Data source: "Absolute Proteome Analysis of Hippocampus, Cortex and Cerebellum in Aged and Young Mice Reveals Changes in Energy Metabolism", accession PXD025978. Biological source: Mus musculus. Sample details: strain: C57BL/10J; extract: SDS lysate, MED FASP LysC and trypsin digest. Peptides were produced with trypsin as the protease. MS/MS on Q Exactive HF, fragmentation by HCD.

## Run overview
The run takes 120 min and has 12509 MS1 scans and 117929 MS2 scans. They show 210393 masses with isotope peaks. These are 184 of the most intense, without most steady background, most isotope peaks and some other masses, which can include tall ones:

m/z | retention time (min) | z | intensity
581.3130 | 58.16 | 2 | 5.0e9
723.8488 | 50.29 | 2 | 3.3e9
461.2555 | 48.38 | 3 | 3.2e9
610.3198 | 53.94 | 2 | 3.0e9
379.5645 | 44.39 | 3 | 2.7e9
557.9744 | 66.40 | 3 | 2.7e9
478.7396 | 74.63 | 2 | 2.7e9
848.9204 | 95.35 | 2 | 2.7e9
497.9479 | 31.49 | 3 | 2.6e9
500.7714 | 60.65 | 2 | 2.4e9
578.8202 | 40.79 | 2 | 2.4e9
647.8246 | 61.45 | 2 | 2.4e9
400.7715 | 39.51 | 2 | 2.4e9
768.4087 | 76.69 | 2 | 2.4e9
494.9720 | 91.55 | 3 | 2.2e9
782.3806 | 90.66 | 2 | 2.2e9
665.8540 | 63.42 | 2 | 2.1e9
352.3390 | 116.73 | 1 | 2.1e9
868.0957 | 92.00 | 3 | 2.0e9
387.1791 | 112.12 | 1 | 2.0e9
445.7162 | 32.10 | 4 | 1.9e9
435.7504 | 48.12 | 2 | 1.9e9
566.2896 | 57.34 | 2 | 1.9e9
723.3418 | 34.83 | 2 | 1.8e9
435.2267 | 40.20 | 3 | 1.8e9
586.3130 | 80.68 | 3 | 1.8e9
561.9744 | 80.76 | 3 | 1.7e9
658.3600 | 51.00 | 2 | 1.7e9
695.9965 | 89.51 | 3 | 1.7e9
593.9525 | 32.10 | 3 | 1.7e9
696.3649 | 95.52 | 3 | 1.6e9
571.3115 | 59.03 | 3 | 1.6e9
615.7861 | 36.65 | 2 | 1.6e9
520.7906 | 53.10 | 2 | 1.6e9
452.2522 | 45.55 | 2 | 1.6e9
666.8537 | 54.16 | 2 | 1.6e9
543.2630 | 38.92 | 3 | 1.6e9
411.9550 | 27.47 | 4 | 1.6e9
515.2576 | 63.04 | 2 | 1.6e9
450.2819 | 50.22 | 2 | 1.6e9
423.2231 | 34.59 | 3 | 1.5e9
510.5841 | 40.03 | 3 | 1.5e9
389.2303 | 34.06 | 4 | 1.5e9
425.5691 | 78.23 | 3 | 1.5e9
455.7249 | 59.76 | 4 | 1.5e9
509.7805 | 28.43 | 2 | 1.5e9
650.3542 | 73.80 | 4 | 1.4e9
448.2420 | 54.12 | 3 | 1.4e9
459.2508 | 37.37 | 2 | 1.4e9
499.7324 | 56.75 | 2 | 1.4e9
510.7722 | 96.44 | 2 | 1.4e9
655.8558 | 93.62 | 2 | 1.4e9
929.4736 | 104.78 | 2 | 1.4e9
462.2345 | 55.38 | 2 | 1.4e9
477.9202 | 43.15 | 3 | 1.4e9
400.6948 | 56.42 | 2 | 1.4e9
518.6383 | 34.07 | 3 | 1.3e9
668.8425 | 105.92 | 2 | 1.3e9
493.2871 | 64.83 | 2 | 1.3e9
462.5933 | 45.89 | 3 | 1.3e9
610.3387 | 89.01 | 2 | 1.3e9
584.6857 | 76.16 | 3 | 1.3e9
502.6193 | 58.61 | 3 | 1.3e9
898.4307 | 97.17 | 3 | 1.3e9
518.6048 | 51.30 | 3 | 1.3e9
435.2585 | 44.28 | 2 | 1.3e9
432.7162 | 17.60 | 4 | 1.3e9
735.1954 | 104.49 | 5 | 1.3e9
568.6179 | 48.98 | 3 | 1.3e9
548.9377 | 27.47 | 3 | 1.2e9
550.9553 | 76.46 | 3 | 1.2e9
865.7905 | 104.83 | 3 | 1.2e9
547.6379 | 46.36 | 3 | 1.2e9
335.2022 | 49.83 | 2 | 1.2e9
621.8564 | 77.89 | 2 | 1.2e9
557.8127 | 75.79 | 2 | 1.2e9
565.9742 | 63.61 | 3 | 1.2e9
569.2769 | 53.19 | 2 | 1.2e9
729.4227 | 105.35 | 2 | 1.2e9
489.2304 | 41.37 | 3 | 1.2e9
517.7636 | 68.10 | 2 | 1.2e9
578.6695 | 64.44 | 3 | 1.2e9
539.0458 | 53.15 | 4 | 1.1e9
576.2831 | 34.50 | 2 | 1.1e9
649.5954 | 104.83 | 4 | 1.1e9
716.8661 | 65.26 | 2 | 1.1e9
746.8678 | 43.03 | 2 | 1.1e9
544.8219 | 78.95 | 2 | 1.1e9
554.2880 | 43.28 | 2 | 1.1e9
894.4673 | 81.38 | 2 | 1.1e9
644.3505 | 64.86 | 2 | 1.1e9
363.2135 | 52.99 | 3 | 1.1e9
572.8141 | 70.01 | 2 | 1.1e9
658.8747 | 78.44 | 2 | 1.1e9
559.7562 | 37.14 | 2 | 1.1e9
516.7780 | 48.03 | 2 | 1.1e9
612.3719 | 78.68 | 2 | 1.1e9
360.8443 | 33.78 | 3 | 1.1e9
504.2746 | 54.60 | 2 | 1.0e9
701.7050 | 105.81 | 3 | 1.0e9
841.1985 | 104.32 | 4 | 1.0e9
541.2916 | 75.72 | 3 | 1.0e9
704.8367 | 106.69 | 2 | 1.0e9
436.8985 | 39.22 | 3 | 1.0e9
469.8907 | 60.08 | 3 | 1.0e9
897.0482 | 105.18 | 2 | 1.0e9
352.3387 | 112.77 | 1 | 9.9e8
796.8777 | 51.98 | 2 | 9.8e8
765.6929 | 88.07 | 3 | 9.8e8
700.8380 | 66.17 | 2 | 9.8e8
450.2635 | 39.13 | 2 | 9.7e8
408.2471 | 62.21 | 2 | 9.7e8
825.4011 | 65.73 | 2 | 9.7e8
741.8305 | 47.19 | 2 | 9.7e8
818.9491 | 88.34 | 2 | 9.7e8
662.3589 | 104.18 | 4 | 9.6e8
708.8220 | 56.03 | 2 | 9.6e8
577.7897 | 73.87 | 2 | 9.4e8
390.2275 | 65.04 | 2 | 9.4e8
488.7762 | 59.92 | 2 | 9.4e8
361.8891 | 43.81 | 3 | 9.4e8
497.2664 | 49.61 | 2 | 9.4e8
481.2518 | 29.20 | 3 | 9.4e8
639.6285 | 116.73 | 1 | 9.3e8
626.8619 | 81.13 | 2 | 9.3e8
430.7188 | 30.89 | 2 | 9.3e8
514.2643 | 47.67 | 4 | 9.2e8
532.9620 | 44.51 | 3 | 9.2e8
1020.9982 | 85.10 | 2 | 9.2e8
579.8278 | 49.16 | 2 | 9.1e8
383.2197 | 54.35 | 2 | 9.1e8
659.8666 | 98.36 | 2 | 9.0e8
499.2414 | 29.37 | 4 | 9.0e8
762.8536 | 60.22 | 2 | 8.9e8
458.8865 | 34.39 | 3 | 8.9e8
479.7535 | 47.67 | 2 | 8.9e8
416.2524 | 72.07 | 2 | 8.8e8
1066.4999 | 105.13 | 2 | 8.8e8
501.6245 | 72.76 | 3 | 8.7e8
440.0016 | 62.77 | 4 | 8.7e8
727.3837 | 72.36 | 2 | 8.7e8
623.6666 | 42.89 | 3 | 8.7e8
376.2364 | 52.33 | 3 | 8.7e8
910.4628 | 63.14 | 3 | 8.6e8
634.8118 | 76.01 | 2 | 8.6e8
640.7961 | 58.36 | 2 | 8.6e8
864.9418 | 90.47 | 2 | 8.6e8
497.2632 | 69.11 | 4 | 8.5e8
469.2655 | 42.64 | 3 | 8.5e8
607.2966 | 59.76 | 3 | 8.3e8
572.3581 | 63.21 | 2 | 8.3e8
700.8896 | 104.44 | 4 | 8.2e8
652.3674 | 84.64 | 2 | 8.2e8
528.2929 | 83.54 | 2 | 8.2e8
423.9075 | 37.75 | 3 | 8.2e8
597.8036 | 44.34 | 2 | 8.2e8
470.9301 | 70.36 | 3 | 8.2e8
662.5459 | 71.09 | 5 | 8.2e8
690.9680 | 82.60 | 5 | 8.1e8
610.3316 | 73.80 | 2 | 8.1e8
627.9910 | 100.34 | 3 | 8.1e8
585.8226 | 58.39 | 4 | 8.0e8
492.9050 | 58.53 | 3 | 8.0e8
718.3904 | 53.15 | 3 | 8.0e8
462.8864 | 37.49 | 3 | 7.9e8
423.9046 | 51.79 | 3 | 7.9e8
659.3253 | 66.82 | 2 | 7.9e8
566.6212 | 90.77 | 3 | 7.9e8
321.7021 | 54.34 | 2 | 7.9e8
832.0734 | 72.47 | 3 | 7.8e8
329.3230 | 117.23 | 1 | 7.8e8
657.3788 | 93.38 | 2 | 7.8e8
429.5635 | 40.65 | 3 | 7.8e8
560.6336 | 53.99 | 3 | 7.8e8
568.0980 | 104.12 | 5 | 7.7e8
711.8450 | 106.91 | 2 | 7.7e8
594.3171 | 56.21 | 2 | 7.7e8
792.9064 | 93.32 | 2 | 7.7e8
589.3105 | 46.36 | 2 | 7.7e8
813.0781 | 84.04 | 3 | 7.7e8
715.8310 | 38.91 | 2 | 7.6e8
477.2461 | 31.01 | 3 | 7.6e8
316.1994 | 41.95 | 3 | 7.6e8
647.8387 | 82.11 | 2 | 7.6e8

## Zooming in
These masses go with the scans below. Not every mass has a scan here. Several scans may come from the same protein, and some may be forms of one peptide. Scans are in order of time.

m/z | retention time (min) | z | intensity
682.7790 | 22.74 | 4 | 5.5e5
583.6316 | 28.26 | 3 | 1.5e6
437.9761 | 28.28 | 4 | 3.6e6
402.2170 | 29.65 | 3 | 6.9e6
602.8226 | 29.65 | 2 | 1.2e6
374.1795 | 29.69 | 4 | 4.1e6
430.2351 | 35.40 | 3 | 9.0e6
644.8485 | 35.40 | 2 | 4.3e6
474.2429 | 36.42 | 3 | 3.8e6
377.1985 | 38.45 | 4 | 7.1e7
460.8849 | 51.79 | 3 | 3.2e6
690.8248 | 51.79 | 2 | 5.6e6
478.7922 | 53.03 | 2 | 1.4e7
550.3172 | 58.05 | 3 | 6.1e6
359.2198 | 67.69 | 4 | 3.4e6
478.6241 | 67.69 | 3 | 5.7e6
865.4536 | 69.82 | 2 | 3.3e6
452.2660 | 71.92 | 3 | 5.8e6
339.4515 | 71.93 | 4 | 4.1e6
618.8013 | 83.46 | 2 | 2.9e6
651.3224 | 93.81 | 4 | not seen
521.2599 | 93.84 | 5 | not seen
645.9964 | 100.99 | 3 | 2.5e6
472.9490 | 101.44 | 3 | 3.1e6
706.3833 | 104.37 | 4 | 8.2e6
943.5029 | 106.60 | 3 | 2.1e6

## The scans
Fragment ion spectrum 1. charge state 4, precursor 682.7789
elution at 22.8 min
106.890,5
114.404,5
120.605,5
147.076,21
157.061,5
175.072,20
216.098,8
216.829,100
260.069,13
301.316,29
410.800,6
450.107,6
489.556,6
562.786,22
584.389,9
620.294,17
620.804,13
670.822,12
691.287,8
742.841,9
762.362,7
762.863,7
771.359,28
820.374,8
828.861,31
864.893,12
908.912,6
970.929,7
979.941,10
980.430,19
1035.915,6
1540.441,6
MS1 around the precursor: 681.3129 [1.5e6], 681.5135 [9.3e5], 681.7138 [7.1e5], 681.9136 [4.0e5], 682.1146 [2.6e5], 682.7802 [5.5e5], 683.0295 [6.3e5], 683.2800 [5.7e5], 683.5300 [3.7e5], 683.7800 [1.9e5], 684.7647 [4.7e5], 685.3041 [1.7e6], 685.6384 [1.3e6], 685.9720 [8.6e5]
Ion assignments: y5 at 584.389; y10 2+ at 562.786; y11 2+ at 620.294; y12 2+ at 670.822; y14 2+ at 742.841; y15 2+ at 771.359; y16 2+ at 828.861; y20 2+ at 979.941; b2 at 175.072; y15-H2O 2+ at 762.362; y16-NH3 2+ at 820.374; y20-H2O 2+ at 970.929; b2-H2O at 157.061; b3-H2O at 260.069; a2 at 147.076; int SQ at 216.098; y15-H2O 2+ isotope at 762.863
What it could be:
* SSCSSCSQSGSADGGSTN(deam)GCNHERAPLK	very likely, 90%

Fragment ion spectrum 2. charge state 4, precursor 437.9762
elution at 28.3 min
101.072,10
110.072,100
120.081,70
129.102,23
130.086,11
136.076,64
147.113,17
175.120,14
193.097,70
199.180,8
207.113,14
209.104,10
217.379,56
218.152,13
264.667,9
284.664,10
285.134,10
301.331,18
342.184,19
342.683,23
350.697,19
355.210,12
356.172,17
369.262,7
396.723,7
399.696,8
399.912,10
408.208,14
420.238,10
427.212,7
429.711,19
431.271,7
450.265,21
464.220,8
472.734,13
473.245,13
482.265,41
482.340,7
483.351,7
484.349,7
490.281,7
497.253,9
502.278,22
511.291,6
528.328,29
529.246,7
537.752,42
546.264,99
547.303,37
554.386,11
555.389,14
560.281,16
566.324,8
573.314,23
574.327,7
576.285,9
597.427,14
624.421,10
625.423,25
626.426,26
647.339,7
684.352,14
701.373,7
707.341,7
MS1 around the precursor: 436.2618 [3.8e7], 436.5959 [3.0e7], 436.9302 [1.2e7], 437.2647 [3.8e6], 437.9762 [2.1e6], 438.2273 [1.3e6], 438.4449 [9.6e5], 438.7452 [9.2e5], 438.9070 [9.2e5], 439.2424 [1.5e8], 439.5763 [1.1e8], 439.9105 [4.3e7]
Ion assignments: y1 at 147.113; y2 at 218.152; y3 at 355.210; y4 at 502.278; y5 at 573.314; y6 at 701.373; y7 2+ at 408.208; y1-H2O at 129.102; y1-NH3 at 130.086; y6-NH3 at 684.352; y7-NH3 2+ at 399.696; b5-H2O 2+ at 284.664; int AFH at 356.172; int AFHA at 427.212; int TRSQ at 473.245; immonium Q at 101.072; immonium H at 110.072; immonium F at 120.081
What it could be:
* LTRSQSFNNQAFHAK	near certain, 99%

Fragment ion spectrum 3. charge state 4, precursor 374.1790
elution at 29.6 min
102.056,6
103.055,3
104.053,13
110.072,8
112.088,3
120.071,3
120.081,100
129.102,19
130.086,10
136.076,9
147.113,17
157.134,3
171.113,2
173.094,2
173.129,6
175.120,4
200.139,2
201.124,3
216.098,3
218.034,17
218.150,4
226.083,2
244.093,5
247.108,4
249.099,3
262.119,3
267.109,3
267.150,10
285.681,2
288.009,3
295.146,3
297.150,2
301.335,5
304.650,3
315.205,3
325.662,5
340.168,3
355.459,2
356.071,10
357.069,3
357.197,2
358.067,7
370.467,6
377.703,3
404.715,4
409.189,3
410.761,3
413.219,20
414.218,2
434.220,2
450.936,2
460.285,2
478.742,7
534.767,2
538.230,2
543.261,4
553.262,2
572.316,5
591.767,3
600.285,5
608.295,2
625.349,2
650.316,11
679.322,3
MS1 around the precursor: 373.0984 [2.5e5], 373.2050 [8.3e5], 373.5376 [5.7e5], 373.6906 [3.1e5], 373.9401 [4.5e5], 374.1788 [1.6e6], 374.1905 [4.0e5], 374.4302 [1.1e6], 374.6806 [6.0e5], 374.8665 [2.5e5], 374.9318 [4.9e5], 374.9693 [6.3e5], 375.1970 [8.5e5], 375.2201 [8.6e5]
Ion assignments: y1 at 147.113; y2 at 218.150; y5 at 625.349; y6 2+ at 377.703; y7 2+ at 413.219; y8 2+ at 478.742; y9 2+ at 543.261; y10 2+ at 600.285; b2 at 295.146; b3 at 409.189; b4 at 538.230; y1-H2O at 129.102; y1-NH3 at 130.086; y2-H2O at 200.139; y2-NH3 at 201.124; y7-NH3 2+ at 404.715; y10-NH3 2+ at 591.767; a2 at 267.150; int NE-CO at 216.098; int NE-H2O at 226.083; int NE at 244.093; int FN at 262.119; immonium E at 102.056; immonium M at 104.053; immonium H at 110.072; immonium R-NH3 at 112.088; immonium F at 120.081
What it could be:
* FFNEMAERHNAK	near certain, 99%

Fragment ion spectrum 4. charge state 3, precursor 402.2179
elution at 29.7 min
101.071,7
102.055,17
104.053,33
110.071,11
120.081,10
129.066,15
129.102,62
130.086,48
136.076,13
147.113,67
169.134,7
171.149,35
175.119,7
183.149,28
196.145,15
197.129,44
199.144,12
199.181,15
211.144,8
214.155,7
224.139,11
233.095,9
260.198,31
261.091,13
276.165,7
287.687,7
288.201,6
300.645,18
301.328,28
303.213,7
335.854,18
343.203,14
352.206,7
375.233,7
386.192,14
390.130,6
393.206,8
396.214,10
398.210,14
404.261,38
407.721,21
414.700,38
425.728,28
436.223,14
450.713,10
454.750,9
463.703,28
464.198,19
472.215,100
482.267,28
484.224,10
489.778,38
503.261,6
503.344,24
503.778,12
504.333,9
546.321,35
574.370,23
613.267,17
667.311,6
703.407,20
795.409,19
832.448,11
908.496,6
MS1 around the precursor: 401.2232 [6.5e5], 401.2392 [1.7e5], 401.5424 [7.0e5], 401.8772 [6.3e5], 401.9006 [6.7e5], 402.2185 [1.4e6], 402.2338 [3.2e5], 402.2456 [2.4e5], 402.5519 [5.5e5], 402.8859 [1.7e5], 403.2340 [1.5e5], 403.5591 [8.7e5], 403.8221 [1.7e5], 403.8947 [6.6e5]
Ion assignments: y1 at 147.113; y2 at 303.213; y3 at 404.261; y5 at 574.370; y5 2+ at 287.687; y6 at 703.407; y6 2+ at 352.206; y7 at 832.448; y1-H2O at 129.102; y1-NH3 at 130.086; y6-H2O 2+ at 343.203; y7-H2O 2+ at 407.721; b2-H2O at 224.139; b4-H2O at 484.224; b5-H2O at 613.267; a1 at 101.071; a2 at 214.155; precursor-H2O 3+ at 396.214; int MEE at 390.130; immonium E at 102.055; immonium M at 104.053
What it could be:
* QIMEEAVTRK	near certain, 99%

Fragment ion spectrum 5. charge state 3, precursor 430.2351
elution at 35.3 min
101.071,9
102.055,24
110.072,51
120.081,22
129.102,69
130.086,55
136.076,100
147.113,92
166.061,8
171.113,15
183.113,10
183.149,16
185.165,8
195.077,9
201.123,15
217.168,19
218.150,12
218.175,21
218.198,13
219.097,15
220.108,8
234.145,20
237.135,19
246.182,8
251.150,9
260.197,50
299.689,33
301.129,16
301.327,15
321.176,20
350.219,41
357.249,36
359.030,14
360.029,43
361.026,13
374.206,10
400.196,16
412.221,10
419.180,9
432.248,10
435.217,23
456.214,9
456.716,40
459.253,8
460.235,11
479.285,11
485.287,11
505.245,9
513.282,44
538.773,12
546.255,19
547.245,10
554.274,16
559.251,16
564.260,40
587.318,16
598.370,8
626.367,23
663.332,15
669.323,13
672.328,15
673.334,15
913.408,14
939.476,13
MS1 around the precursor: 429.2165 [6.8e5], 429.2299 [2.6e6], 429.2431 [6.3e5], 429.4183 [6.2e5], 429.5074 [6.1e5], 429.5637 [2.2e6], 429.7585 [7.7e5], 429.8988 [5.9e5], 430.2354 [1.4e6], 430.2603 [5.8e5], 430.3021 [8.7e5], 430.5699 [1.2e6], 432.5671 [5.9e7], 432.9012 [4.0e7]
Ion assignments: y1 at 147.113; y2 at 234.145; y3 at 321.176; y4 at 435.217; y5 at 564.260; y6 at 663.332; y8 at 939.476; y9 2+ at 538.773; b3 at 350.219; b4 at 513.282; b5 at 626.367; y1-H2O at 129.102; y1-NH3 at 130.086; y5-H2O at 546.255; a2 at 185.165; a4 at 485.287; a5 at 598.370; int VH at 237.135; int HY at 301.129; int VHY at 400.196; immonium E at 102.055; immonium H at 110.072; immonium Y at 136.076
What it could be:
* IVHYLVENSSK	near certain, 99%

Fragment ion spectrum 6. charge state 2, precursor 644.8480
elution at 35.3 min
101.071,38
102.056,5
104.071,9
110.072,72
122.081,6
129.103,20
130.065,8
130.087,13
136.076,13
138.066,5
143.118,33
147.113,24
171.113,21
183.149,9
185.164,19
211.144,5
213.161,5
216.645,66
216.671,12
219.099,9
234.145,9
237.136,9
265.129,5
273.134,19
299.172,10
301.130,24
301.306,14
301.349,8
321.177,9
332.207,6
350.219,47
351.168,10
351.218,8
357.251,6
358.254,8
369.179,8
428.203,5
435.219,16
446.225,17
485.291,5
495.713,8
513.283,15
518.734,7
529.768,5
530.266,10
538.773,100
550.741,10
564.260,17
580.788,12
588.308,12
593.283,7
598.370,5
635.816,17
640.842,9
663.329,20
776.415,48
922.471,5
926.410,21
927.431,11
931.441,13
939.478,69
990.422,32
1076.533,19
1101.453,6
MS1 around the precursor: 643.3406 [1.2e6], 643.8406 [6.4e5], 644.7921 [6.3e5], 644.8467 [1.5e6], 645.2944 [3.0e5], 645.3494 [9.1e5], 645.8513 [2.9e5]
The same neutral mass as scan 5, at another charge and at about the same time. The peaks in common include scan 5's y1, y2, y3, y4, y5, y6, y8 and y9 2+.
Ion assignments: y1 at 147.113; y2 at 234.145; y3 at 321.177; y4 at 435.219; y5 at 564.260; y6 at 663.329; y7 at 776.415; y8 at 939.478; y9 at 1076.533; y9 2+ at 538.773; y10 2+ at 588.308; b2 at 213.161; b3 at 350.219; b4 at 513.283; y1-H2O at 129.103; y1-NH3 at 130.087; y9-H2O 2+ at 529.768; b3-H2O at 332.207; a2 at 185.164; a4 at 485.291; int VH at 237.136; int HY-CO at 273.134; int HY at 301.130; immonium E at 102.056; immonium H at 110.072; immonium Y at 136.076
What it could be:
* IVHYLVENSSK	near certain, 99%

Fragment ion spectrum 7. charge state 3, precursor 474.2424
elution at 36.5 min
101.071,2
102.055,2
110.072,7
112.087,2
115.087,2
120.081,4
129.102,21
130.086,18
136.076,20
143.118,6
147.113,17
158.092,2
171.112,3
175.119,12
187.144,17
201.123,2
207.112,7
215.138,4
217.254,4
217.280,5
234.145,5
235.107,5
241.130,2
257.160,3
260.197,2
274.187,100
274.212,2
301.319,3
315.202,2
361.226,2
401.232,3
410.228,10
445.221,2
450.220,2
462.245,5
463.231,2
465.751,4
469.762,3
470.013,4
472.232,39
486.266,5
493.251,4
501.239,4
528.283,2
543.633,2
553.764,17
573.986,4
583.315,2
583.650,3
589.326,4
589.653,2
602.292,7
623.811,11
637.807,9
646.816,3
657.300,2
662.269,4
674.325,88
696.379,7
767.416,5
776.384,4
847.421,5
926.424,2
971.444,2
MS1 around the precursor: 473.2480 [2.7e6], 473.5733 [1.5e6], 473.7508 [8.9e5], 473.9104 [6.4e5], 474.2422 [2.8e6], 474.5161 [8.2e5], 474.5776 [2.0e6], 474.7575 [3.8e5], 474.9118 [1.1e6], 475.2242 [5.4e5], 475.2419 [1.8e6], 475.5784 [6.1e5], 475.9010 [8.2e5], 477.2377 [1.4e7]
Ion assignments: y1 at 147.113; y3 at 315.202; b7 2+ at 472.232; b8 2+ at 553.764; b9 2+ at 602.292; b10 2+ at 637.807; y1-H2O at 129.102; y1-NH3 at 130.086; y2-NH3 at 201.123; b2-NH3 at 241.130; b7-NH3 at 926.424; b7-H2O 2+ at 463.231; immonium R-NH3 at 112.087; immonium Y at 136.076
What it could be:
* TRMRPWDYPAK	very likely, 90%

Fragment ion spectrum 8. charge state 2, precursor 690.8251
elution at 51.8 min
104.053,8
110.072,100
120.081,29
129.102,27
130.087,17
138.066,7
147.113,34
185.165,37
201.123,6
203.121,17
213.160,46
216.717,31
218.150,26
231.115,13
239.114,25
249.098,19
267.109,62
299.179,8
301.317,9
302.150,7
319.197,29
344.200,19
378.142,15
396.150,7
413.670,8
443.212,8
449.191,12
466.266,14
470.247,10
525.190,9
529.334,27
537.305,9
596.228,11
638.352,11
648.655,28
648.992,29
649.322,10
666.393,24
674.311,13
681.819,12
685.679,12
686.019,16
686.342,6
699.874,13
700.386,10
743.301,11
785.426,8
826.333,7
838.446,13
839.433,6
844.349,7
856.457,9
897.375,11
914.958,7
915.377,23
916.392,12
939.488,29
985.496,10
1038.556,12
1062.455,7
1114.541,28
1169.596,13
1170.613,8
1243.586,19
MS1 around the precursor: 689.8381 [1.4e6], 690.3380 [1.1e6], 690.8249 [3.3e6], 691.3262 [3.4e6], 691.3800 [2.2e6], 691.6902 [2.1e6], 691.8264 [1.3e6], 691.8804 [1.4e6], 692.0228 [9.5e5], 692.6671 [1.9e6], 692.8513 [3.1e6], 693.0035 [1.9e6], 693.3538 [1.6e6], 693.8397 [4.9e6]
Ion assignments: y1 at 147.113; y2 at 218.150; y3 at 319.197; y4 at 466.266; y5 at 537.305; y6 at 638.352; y7 at 785.426; y8 at 856.457; y9 at 985.496; y10 at 1114.541; y11 at 1243.586; b2 at 267.109; b3 at 396.150; b4 at 525.190; b5 at 596.228; b6 at 743.301; b7 at 844.349; b8 at 915.377; b9 at 1062.455; y1-H2O at 129.102; y1-NH3 at 130.087; y2-NH3 at 201.123; y8-H2O at 838.446; y8-NH3 at 839.433; b2-H2O at 249.098; b3-H2O at 378.142; b7-H2O at 826.333; b7-H2O 2+ at 413.670; b8-H2O at 897.375; b8-H2O 2+ at 449.191; a2 at 239.114; precursor-H2O 2+ at 681.819; immonium H at 110.072; immonium F at 120.081
What it could be:
* HEEEAFTAFTAK	near certain, 99%

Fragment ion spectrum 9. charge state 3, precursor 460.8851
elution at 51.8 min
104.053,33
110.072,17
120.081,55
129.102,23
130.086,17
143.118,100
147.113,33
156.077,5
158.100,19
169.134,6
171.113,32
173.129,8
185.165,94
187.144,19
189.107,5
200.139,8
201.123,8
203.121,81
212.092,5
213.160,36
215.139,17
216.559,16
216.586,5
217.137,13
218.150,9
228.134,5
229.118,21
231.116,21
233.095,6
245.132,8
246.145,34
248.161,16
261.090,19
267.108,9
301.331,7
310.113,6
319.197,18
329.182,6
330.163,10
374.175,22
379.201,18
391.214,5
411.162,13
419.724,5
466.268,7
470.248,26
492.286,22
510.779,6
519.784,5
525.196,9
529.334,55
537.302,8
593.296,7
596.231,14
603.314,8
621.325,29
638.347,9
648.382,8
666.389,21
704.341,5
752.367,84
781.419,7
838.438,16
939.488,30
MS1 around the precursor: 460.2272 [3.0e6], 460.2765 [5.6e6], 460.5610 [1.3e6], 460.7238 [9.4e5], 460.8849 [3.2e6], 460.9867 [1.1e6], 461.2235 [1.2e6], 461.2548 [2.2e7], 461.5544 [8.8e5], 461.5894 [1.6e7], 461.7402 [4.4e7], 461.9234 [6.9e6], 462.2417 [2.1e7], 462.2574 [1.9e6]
Same neutral mass as scan 8, at another charge and at about the same time. The peaks in common include scan 8's b4, b5, y1, y2, y3, y4, y5 and y6.
Ion assignments: y1 at 147.113; y2 at 218.150; y3 at 319.197; y4 at 466.268; y5 at 537.302; y6 at 638.347; b2 at 267.108; b4 at 525.196; b5 at 596.231; y1-H2O at 129.102; y1-NH3 at 130.086; y2-H2O at 200.139; y2-NH3 at 201.123; y6-NH3 at 621.325; y8-H2O at 838.438; y8-H2O 2+ at 419.724; immonium H at 110.072; immonium F at 120.081
What it could be:
* HEEEAFTAFTAK	near certain, 99%

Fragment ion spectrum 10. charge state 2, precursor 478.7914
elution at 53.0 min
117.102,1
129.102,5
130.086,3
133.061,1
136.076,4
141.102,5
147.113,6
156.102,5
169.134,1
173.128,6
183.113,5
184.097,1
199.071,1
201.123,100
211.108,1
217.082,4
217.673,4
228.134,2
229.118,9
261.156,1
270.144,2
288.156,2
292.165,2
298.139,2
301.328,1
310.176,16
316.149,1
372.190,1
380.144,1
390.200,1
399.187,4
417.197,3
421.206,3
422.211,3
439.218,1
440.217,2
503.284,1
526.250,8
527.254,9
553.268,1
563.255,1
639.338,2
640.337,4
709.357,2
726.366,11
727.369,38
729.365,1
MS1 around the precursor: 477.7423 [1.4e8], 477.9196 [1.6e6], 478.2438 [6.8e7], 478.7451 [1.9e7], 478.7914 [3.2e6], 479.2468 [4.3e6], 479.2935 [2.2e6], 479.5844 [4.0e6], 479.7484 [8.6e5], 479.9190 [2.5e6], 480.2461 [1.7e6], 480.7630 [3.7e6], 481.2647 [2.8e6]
Ion assignments: y1 at 147.113; y2 at 261.156; y3 at 390.200; y4 at 503.284; b2 at 228.134; y1-H2O at 129.102; y1-NH3 at 130.086; y3-H2O at 372.190; b2-NH3 at 211.108
What it could be:
* VQILIENK	very likely, 85%
Probable co-eluting peptide: DISLSEYK (2+), giving b2 at 229.118; y2 at 310.176; b3 at 316.149; y3 at 439.218; y4 at 526.250; y5 at 639.338; y6 at 726.366

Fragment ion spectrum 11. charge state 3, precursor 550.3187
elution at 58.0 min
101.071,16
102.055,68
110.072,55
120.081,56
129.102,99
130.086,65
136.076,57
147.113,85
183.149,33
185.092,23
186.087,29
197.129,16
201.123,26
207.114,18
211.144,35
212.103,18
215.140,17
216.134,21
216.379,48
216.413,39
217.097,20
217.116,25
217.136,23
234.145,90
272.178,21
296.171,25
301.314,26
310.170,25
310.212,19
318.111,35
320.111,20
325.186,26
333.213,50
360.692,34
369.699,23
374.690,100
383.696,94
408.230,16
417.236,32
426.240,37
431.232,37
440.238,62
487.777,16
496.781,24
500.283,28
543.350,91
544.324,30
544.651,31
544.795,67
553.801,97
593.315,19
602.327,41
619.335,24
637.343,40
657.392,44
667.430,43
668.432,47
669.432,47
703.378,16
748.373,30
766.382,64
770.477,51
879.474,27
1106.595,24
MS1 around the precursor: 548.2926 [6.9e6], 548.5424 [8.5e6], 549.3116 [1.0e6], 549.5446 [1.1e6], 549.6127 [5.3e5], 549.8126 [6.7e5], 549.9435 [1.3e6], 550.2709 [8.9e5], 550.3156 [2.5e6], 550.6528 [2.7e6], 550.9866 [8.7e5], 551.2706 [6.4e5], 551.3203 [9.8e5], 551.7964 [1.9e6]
Ion assignments: y1 at 147.113; y2 at 234.145; y3 at 333.213; y5 at 543.350; y5 2+ at 272.178; y6 at 657.392; y7 at 770.477; b4 at 500.283; b5 at 637.343; b6 at 766.382; b6 2+ at 383.696; b7 at 879.474; b7 2+ at 440.238; b8 2+ at 496.781; b9 at 1106.595; b9 2+ at 553.801; b10 2+ at 602.327; y1-H2O at 129.102; y1-NH3 at 130.086; y2-H2O at 216.134; y2-NH3 at 217.116; y4-NH3 2+ at 215.140; b5-H2O at 619.335; b5-H2O 2+ at 310.170; b6-H2O at 748.373; b6-H2O 2+ at 374.690; b7-H2O 2+ at 431.232; b8-H2O 2+ at 487.777; b9-H2O 2+ at 544.795; a1 at 102.055; int PL-CO at 183.149; int PL at 211.144; int NP at 212.103; int PLV at 310.212; int LNP at 325.186; immonium H at 110.072
What it could be:
* ETLRHEILNPLVSK	near certain, 99%

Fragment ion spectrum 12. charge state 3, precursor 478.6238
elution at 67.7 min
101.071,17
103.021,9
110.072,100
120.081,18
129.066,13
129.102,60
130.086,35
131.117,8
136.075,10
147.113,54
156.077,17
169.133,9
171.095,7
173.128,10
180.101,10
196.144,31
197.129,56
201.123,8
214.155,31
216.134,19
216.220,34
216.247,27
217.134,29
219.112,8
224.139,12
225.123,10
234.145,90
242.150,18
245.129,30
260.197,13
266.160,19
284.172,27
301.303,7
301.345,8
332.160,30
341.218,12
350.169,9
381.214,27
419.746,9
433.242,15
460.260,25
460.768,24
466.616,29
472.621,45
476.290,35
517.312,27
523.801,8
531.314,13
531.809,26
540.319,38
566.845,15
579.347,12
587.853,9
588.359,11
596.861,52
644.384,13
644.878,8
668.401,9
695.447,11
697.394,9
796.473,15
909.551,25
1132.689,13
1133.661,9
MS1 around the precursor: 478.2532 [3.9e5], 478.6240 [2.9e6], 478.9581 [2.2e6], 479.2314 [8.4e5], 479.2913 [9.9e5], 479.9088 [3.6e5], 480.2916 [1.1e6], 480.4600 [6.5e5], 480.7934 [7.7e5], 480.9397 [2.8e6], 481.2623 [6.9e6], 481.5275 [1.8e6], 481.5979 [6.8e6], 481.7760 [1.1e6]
Ion assignments: y1 at 147.113; y2 at 284.172; y7 2+ at 419.746; y8 2+ at 476.290; y9 2+ at 540.319; y10 2+ at 596.861; b2 at 242.150; b11 2+ at 644.384; y1-H2O at 129.102; y1-NH3 at 130.086; y2-H2O at 266.160; y9-H2O 2+ at 531.314; y9-NH3 2+ at 531.809; y10-H2O 2+ at 587.853; b2-H2O at 224.139; b2-NH3 at 225.123; b5-NH3 at 579.347; b8-H2O 2+ at 460.768; b9-H2O 2+ at 517.312; b10-H2O at 1132.689; b10-NH3 at 1133.661; b10-H2O 2+ at 566.845; a1 at 101.071; a2 at 214.155; precursor-H2O 3+ at 472.621; immonium H at 110.072; y10-H2O 2+ isotope at 588.359
What it could be:
* QILQLARDLVHK	near certain, 99%

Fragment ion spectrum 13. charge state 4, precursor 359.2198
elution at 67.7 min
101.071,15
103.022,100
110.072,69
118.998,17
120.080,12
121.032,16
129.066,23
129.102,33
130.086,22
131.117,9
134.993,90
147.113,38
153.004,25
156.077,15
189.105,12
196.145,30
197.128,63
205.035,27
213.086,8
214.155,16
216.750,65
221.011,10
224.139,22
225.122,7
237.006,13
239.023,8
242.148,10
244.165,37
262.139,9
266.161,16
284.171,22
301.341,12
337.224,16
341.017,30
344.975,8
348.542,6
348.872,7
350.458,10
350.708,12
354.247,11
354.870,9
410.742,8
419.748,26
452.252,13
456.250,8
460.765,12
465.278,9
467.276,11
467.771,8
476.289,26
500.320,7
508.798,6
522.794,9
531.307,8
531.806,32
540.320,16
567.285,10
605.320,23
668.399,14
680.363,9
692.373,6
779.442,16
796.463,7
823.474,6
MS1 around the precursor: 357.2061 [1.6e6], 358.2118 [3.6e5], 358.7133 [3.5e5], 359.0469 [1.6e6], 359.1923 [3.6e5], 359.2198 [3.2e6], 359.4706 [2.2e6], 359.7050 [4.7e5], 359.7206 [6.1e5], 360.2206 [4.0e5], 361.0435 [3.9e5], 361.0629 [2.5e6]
The same neutral mass as scan 12, in a different charge state and at about the same time. Shared peaks include that scan's b2, y1, y2, y7 2+, y8 2+ and y9 2+.
Ion assignments: y1 at 147.113; y2 at 284.171; y7 2+ at 419.748; y8 2+ at 476.289; y9 2+ at 540.320; b2 at 242.148; y1-H2O at 129.102; y1-NH3 at 130.086; y2-H2O at 266.161; y7-H2O 2+ at 410.742; y8-NH3 2+ at 467.771; y9-H2O 2+ at 531.307; y9-NH3 2+ at 531.806; b2-H2O at 224.139; b2-NH3 at 225.122; b3-H2O at 337.224; b4-H2O at 465.278; b8-H2O 2+ at 460.765; a1 at 101.071; a2 at 214.155; immonium H at 110.072
What it could be:
* QILQLARDLVHK	near certain, 99%

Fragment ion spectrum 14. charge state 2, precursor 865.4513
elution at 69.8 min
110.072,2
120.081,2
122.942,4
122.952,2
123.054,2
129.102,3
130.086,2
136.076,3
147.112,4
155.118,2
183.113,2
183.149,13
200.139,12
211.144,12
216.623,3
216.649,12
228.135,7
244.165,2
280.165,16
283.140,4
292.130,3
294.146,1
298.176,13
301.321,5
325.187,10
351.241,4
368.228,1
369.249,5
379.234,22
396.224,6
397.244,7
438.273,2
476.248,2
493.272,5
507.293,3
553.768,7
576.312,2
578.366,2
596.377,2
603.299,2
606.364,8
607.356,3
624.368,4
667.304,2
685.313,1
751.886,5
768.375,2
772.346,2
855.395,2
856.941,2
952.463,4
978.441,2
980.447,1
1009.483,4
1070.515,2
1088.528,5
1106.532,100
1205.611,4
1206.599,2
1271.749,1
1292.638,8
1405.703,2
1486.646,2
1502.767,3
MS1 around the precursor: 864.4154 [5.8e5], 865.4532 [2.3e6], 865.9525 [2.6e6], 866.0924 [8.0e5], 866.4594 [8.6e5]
Ion assignments: y1 at 147.112; y8 at 768.375; y9 at 855.395; y10 at 952.463; y11 at 1009.483; y12 at 1106.532; y12 2+ at 553.768; y13 at 1205.611; y13 2+ at 603.299; y14 at 1292.638; y15 at 1405.703; y16 at 1502.767; y16 2+ at 751.886; b2 at 228.135; b3 at 325.187; b4 at 438.273; b6 at 624.368; y1-H2O at 129.102; y1-NH3 at 130.086; y12-H2O at 1088.528; b5-H2O at 507.293; b6-H2O at 606.364; b6-NH3 at 607.356; a2 at 200.139; a6 at 596.377; precursor-NH3 2+ at 856.941; int LP-CO at 183.149; int LP at 211.144; int PIS-H2O at 280.165; int PIS at 298.176; int PISV at 397.244
What it could be:
* NLPISVPGPSSSTASTSK	near certain, 99%

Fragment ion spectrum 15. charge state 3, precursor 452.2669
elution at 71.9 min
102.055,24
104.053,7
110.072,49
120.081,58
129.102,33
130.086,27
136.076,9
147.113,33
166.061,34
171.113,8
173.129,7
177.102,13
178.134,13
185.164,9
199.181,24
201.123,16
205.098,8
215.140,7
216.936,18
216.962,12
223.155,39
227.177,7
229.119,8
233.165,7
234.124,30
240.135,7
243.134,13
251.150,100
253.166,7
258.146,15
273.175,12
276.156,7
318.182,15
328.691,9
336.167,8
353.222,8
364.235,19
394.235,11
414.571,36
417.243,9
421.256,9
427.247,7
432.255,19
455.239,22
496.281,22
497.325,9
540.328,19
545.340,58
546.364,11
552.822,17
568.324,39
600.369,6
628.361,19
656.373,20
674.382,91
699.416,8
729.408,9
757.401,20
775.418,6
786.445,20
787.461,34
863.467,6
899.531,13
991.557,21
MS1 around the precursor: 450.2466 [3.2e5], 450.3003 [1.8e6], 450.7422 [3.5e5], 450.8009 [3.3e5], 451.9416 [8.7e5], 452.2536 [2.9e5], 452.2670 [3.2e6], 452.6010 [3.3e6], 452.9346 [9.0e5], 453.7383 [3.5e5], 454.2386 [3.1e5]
Ion assignments: y1 at 147.113; y2 at 276.156; y3 at 432.255; y4 at 545.340; y4 2+ at 273.175; y5 at 674.382; y6 at 787.461; y6 2+ at 394.235; y8 at 991.557; y8 2+ at 496.281; y9 2+ at 552.822; y10 3+ at 414.571; b2 at 251.150; b3 at 364.235; b4 at 421.256; b5 at 568.324; y1-H2O at 129.102; y1-NH3 at 130.086; y2-H2O at 258.146; y5-H2O at 656.373; y5-H2O 2+ at 328.691; a2 at 223.155; a5 at 540.328; int LG at 171.113; int GF-CO at 177.102; int GF at 205.098; int IE-CO at 215.140; int IE at 243.134; int LGF at 318.182; int HLGF at 455.239; immonium E at 102.055; immonium H at 110.072; immonium F at 120.081
What it could be:
* LHLGFIEIREK	near certain, 99%

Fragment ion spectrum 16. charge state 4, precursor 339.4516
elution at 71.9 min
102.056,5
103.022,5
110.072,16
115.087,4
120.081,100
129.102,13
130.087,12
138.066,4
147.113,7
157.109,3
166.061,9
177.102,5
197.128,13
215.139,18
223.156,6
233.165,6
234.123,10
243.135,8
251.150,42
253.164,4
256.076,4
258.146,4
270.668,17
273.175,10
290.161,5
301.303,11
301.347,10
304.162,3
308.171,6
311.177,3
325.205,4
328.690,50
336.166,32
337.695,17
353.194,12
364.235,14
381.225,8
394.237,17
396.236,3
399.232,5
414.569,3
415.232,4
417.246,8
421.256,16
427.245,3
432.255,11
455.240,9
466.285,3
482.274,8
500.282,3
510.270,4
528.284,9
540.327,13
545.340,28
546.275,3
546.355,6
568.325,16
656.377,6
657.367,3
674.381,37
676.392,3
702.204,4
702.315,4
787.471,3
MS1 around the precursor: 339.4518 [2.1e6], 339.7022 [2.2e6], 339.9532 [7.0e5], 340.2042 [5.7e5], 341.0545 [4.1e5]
The same neutral mass as scan 15, in a different charge state and at about the same time. The peaks in common include scan 15's y1, y3, y4, y4 2+, y5, y6, y6 2+ and y10 3+.
Ion assignments: y1 at 147.113; y3 at 432.255; y4 at 545.340; y4 2+ at 273.175; y5 at 674.381; y5 2+ at 337.695; y6 at 787.471; y6 2+ at 394.237; y10 3+ at 414.569; b2 at 251.150; b3 at 364.235; b4 at 421.256; b5 at 568.325; b9 2+ at 540.327; y1-H2O at 129.102; y1-NH3 at 130.087; y2-H2O at 258.146; y3-NH3 at 415.232; y5-H2O at 656.377; y5-NH3 at 657.367; y5-H2O 2+ at 328.690; a2 at 223.156; int IE-CO at 215.139; int IE at 243.135; int HLG at 308.171; int EIR-H2O at 381.225; int EIR at 399.232; int HLGF at 455.240; immonium E at 102.056; immonium H at 110.072; immonium F at 120.081
What it could be:
* LHLGFIEIREK	near certain, 99%

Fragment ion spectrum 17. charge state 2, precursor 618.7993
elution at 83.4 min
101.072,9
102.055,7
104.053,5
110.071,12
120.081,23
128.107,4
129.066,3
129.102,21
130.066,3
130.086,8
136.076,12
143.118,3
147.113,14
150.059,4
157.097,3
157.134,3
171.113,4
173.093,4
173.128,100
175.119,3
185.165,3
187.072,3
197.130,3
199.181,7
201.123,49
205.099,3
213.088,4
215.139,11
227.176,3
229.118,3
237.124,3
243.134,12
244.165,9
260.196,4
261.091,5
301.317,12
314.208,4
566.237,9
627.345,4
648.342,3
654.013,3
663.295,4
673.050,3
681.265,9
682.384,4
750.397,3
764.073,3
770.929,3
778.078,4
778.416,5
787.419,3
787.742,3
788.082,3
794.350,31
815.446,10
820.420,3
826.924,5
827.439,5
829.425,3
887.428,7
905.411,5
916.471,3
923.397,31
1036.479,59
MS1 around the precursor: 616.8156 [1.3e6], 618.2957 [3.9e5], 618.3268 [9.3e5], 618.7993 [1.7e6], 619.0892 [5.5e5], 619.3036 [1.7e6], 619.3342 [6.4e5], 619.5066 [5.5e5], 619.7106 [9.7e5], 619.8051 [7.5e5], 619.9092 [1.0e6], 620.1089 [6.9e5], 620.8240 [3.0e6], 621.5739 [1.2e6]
Ion assignments: y1 at 150.059; y4 at 566.237; y5 at 681.265; y6 at 794.350; y7 at 923.397; y8 at 1036.479; b2 at 201.123; b3 at 314.208; y2-H2O at 261.091; a2 at 173.128; int LE-CO at 215.139; int LD at 229.118; int LE at 243.134; immonium E at 102.055; immonium M at 104.053
What it could be:
* TVLELDRMEM	near certain, 99%

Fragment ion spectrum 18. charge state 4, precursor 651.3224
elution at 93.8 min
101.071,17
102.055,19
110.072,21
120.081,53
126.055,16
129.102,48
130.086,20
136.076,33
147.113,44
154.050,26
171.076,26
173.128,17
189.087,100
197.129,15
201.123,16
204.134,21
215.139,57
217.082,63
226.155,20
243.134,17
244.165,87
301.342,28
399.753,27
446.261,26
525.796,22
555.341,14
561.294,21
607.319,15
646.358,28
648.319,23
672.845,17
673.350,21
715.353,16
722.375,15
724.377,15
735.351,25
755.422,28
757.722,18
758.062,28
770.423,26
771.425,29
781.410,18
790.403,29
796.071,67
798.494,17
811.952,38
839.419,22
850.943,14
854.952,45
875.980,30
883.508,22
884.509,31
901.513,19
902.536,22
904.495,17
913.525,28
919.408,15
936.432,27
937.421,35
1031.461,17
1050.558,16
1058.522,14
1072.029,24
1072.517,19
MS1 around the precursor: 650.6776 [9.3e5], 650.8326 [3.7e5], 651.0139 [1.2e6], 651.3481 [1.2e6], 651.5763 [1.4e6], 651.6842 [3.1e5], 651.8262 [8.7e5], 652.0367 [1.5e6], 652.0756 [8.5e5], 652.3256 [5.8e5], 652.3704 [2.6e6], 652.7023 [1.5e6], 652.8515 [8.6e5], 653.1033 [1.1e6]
Ion assignments: y1 at 147.113; y2 at 244.165; y6 at 798.494; y6 2+ at 399.753; y7 at 913.525; y8 2+ at 525.796; y9 2+ at 607.319; y10 2+ at 672.845; y11 2+ at 722.375; y13 2+ at 850.943; y18 3+ at 757.722; y19 3+ at 796.071; b2 at 217.082; b9 at 1031.461; y1-H2O at 129.102; y1-NH3 at 130.086; y2-H2O at 226.155; a2 at 189.087; int WRLV at 555.341; immonium Q at 101.071; immonium E at 102.055; immonium H at 110.072; immonium Y at 136.076; y10 2+ isotope at 673.350; y18 3+ isotope at 758.062
What it could be:
* SEDTAREIEQVMYHDWRLVPK	near certain, 99%

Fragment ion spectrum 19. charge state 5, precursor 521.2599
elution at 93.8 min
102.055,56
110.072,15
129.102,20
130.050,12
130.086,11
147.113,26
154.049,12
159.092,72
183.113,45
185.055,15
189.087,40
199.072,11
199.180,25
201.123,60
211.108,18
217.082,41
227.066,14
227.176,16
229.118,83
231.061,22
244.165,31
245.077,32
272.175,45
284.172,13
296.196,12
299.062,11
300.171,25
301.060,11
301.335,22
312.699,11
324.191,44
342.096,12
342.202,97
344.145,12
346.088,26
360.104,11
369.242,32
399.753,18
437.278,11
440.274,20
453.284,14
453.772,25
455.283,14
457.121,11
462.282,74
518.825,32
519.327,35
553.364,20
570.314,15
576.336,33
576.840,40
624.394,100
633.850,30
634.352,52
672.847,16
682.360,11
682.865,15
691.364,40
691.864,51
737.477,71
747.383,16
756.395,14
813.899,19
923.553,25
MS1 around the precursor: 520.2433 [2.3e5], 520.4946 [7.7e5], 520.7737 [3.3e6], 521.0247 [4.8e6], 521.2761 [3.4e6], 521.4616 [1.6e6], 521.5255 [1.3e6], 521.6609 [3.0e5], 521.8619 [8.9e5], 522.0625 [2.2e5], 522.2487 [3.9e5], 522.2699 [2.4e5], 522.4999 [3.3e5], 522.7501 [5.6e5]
The same neutral mass as scan 18, in a different charge state and at about the same time. Recurring here: that scan's b2, y1, y2, y6 2+ and y10 2+.
Ion assignments: y1 at 147.113; y2 at 244.165; y6 2+ at 399.753; y10 2+ at 672.847; b2 at 217.082; y1-H2O at 129.102; y1-NH3 at 130.086; b2-H2O at 199.072; a2 at 189.087; immonium E at 102.055; immonium H at 110.072; immonium W at 159.092
What it could be:
* SEDTAREIEQVMYHDWRLVPK	very likely, 90%
Probable co-eluting peptide: EVLLDEDDDLWIALRHK (4+), giving b2 at 229.118; y2 at 284.172; b3 at 342.202; y3 at 440.274; b4 at 455.283; b5 at 570.314; y5 at 624.394; y6 at 737.477; y7 at 923.553

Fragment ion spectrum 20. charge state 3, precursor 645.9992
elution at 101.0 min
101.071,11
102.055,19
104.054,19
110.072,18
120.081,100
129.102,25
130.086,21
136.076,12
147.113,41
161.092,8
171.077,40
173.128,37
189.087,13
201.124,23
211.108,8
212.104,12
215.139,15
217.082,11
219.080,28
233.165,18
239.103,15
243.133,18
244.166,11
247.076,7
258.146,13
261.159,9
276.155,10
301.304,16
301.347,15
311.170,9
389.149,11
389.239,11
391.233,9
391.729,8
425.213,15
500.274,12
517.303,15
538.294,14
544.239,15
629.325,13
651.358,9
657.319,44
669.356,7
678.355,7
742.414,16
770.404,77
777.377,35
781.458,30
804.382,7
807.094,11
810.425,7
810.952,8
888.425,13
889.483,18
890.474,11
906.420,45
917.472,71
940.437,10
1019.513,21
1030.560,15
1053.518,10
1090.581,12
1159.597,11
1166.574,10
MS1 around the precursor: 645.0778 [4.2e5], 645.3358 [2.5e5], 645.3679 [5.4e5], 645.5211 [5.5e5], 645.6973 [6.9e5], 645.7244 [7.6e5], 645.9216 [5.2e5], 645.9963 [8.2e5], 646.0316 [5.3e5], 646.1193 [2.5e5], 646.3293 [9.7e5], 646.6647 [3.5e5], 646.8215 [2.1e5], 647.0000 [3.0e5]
Ion assignments: y1 at 147.113; y2 at 276.155; y3 at 389.239; y4 at 517.303; y6 at 777.377; y7 at 906.420; y8 at 1019.513; y9 at 1166.574; b4 at 544.239; b5 at 657.319; b6 at 770.404; b7 at 917.472; b8 at 1030.560; b9 at 1159.597; y1-H2O at 129.102; y1-NH3 at 130.086; y2-H2O at 258.146; y4-NH3 at 500.274; a1 at 102.055; a5 at 629.325; int EL-CO at 215.139; int LF-CO at 233.165; int EL at 243.133; int LF at 261.159; int MEQ at 389.149; immonium Q at 101.071; immonium M at 104.054; immonium F at 120.081
What it could be:
* EREELLFLEMEQLEK	very likely, 90%

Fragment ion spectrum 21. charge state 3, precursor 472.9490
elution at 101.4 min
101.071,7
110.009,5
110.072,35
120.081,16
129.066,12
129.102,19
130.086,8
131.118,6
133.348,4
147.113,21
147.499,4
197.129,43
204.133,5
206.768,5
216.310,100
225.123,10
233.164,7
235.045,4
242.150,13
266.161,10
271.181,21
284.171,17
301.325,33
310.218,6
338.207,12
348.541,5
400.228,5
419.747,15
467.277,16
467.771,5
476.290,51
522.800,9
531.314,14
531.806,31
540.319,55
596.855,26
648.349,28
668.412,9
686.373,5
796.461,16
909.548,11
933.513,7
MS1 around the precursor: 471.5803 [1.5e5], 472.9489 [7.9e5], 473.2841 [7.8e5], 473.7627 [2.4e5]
Compared with scan 12, the neutral mass is about 17.02 Da lighter. The peaks in common include scan 12's y1, y2, y7 2+, y8 2+, y9 2+ and y10 2+. Shifted by that mass: scan 12's b2 to 225.123.
Ion assignments: y1 at 147.113; y2 at 284.171; y7 2+ at 419.747; y8 2+ at 476.290; y9 2+ at 540.319; y10 2+ at 596.855; b2 at 225.123; b3 at 338.207; y1-H2O at 129.102; y1-NH3 at 130.086; y2-H2O at 266.161; y8-NH3 2+ at 467.771; y9-H2O 2+ at 531.314; y9-NH3 2+ at 531.806; a2 at 197.129; precursor-NH3 3+ at 467.277; int LQ at 242.150; immonium Q at 101.071; immonium H at 110.072
What it could be:
* (pyro)-QILQLARDLVHK	near certain, 99%

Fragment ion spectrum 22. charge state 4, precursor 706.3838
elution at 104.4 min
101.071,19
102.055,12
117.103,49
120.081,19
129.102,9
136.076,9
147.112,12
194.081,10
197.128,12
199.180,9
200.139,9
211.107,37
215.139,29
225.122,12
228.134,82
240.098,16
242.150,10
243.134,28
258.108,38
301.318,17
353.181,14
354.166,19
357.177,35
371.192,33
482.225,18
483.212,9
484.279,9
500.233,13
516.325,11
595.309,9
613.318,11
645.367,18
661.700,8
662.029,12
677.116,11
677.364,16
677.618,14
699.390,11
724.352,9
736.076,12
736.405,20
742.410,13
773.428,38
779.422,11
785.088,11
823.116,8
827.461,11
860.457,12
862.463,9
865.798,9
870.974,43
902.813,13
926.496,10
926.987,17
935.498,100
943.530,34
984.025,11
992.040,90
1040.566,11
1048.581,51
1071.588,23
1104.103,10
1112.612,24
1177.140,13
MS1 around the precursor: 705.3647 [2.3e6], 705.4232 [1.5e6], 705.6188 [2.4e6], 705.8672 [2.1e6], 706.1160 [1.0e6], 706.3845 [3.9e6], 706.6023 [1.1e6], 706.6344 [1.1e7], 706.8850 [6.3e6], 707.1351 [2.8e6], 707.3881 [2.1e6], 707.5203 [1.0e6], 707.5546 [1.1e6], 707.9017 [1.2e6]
Ion assignments: y1 at 147.112; y4 at 516.325; y5 at 645.367; y6 at 773.428; y8 at 943.530; y9 at 1071.588; y14 2+ at 827.461; y15 2+ at 870.974; y16 2+ at 935.498; y17 2+ at 992.040; y17 3+ at 661.700; y18 2+ at 1048.581; y18 3+ at 699.390; y19 2+ at 1112.612; y20 2+ at 1177.140; y20 3+ at 785.088; y22 3+ at 865.798; b2 at 228.134; b3 at 357.177; y1-H2O at 129.102; y15-NH3 2+ at 862.463; y16-NH3 2+ at 926.987; y19-NH3 2+ at 1104.103; b2-NH3 at 211.107; a2 at 200.139; int EL-CO at 215.139; int EL-H2O at 225.122; int QE-H2O at 240.098; int QL at 242.150; int EL at 243.134; int QE at 258.108; int QEL-H2O at 353.181; int QEL at 371.192; int LEQL at 484.279; int QELE at 500.233; immonium Q at 101.071; immonium E at 102.055; y17 3+ isotope at 662.029
What it could be:
* VQELEQLIESARNQIQGLQENVRK	near certain, 99%

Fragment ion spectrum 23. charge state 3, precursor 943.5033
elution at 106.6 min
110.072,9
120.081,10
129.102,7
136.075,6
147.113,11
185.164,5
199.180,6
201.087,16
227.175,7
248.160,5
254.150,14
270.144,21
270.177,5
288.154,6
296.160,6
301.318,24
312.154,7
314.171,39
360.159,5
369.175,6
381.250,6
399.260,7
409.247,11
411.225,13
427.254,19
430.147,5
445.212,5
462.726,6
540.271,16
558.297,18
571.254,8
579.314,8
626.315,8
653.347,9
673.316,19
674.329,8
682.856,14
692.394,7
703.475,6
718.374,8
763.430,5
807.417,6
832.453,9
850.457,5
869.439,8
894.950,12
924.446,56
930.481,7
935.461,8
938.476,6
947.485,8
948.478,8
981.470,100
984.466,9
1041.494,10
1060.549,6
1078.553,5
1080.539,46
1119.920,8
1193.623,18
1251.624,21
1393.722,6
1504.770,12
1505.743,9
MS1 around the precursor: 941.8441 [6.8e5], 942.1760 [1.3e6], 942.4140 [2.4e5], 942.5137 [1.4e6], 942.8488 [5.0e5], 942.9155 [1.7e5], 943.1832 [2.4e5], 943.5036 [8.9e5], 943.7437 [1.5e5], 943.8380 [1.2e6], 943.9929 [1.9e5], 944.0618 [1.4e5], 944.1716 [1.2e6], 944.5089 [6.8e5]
Ion assignments: y1 at 147.113; y2 at 248.160; y3 at 411.225; y4 at 540.271; y5 at 653.347; y8 at 924.446; y8 2+ at 462.726; y9 at 981.470; y10 at 1080.539; y11 at 1193.623; y13 at 1393.722; b2 at 201.087; b3 at 314.171; b4 at 427.254; b5 at 558.297; b6 at 673.316; b8 at 869.439; b9 at 984.466; b10 at 1041.494; b12 at 1251.624; y1-H2O at 129.102; b3-H2O at 296.160; b4-H2O at 409.247; b15-H2O at 1504.770; a4 at 399.260; int LL-CO at 199.180; int LL at 227.175; int VGP at 254.150; int DPV at 312.154; int LMD at 360.159; int PVDG at 369.175; int GPIL at 381.250; int PVDGPI at 579.314; immonium Y at 136.075
What it could be:
* EALLMDPVDGPILASLLVGPCALEYTK	near certain, 99%

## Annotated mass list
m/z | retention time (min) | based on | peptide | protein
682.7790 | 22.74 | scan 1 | SSCSSCSQSGSADGGSTN(deam)GCNHERAPLK | Sgsm1
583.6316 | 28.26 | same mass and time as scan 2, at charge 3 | LTRSQSFNNQAFHAK | Ppp4r4
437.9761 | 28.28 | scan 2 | LTRSQSFNNQAFHAK | Ppp4r4
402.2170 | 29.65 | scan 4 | QIMEEAVTRK | Sgsm1 (or a close relative)
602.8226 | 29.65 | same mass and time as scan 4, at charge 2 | QIMEEAVTRK | Sgsm1 (or a close relative)
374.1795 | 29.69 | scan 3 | FFNEMAERHNAK | Sgsm1
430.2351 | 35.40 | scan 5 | IVHYLVENSSK | Sgsm1
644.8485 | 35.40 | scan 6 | IVHYLVENSSK | Sgsm1
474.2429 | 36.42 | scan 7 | TRMRPWDYPAK | Mrps34
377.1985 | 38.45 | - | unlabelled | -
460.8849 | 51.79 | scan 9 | HEEEAFTAFTAK | Mrps34
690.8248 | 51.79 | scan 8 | HEEEAFTAFTAK | Mrps34
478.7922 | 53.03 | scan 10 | VQILIENK | Sgsm1
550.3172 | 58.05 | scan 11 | ETLRHEILNPLVSK | Ppp4r4
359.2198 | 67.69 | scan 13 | QILQLARDLVHK | Sgsm1
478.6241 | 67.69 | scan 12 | QILQLARDLVHK | Sgsm1
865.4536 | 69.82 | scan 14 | NLPISVPGPSSSTASTSK | Ppp4r4
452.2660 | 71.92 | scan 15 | LHLGFIEIREK | Luc7l2
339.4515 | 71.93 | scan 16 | LHLGFIEIREK | Luc7l2
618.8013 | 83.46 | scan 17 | TVLELDRMEM | Ppp4r4
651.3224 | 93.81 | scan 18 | SEDTAREIEQVMYHDWRLVPK | Mrps34
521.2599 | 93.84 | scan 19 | SEDTAREIEQVMYHDWRLVPK | Mrps34
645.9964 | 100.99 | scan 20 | EREELLFLEMEQLEK | Ppp4r4
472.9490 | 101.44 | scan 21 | (pyro)-QILQLARDLVHK | Sgsm1
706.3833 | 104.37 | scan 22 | VQELEQLIESARNQIQGLQENVRK | Sgsm1
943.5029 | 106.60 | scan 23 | EALLMDPVDGPILASLLVGPCALEYTK | Sgsm1

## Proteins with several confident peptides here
- Scans 1, 3, 4, 5, 6, 10, 12, 13, 21, 22 and 23: 8 peptides of Small G protein signaling modulator 1 (Sgsm1, Q8BPQ7). These scans cover residues 24-33, 91-114, 143-153, 158-184, 454-481 and 1062-1093 of its 1093 residues. 1 of the peptides could also come from a close relative.
- Scans 2, 11, 14, 17 and 20: 5 peptides of Serine/threonine-protein phosphatase 4 regulatory subunit 4 (Ppp4r4, Q8C0Y0). These scans cover residues 169-182, 673-682, 702-716, 748-765 and 772-786 of its 875 residues.
- Scans 7, 8, 9, 18 and 19: 3 peptides of Small ribosomal subunit protein mS34 (Mrps34, Q9JIK9). These scans cover residues 124-156 and 196-206 of its 218 residues.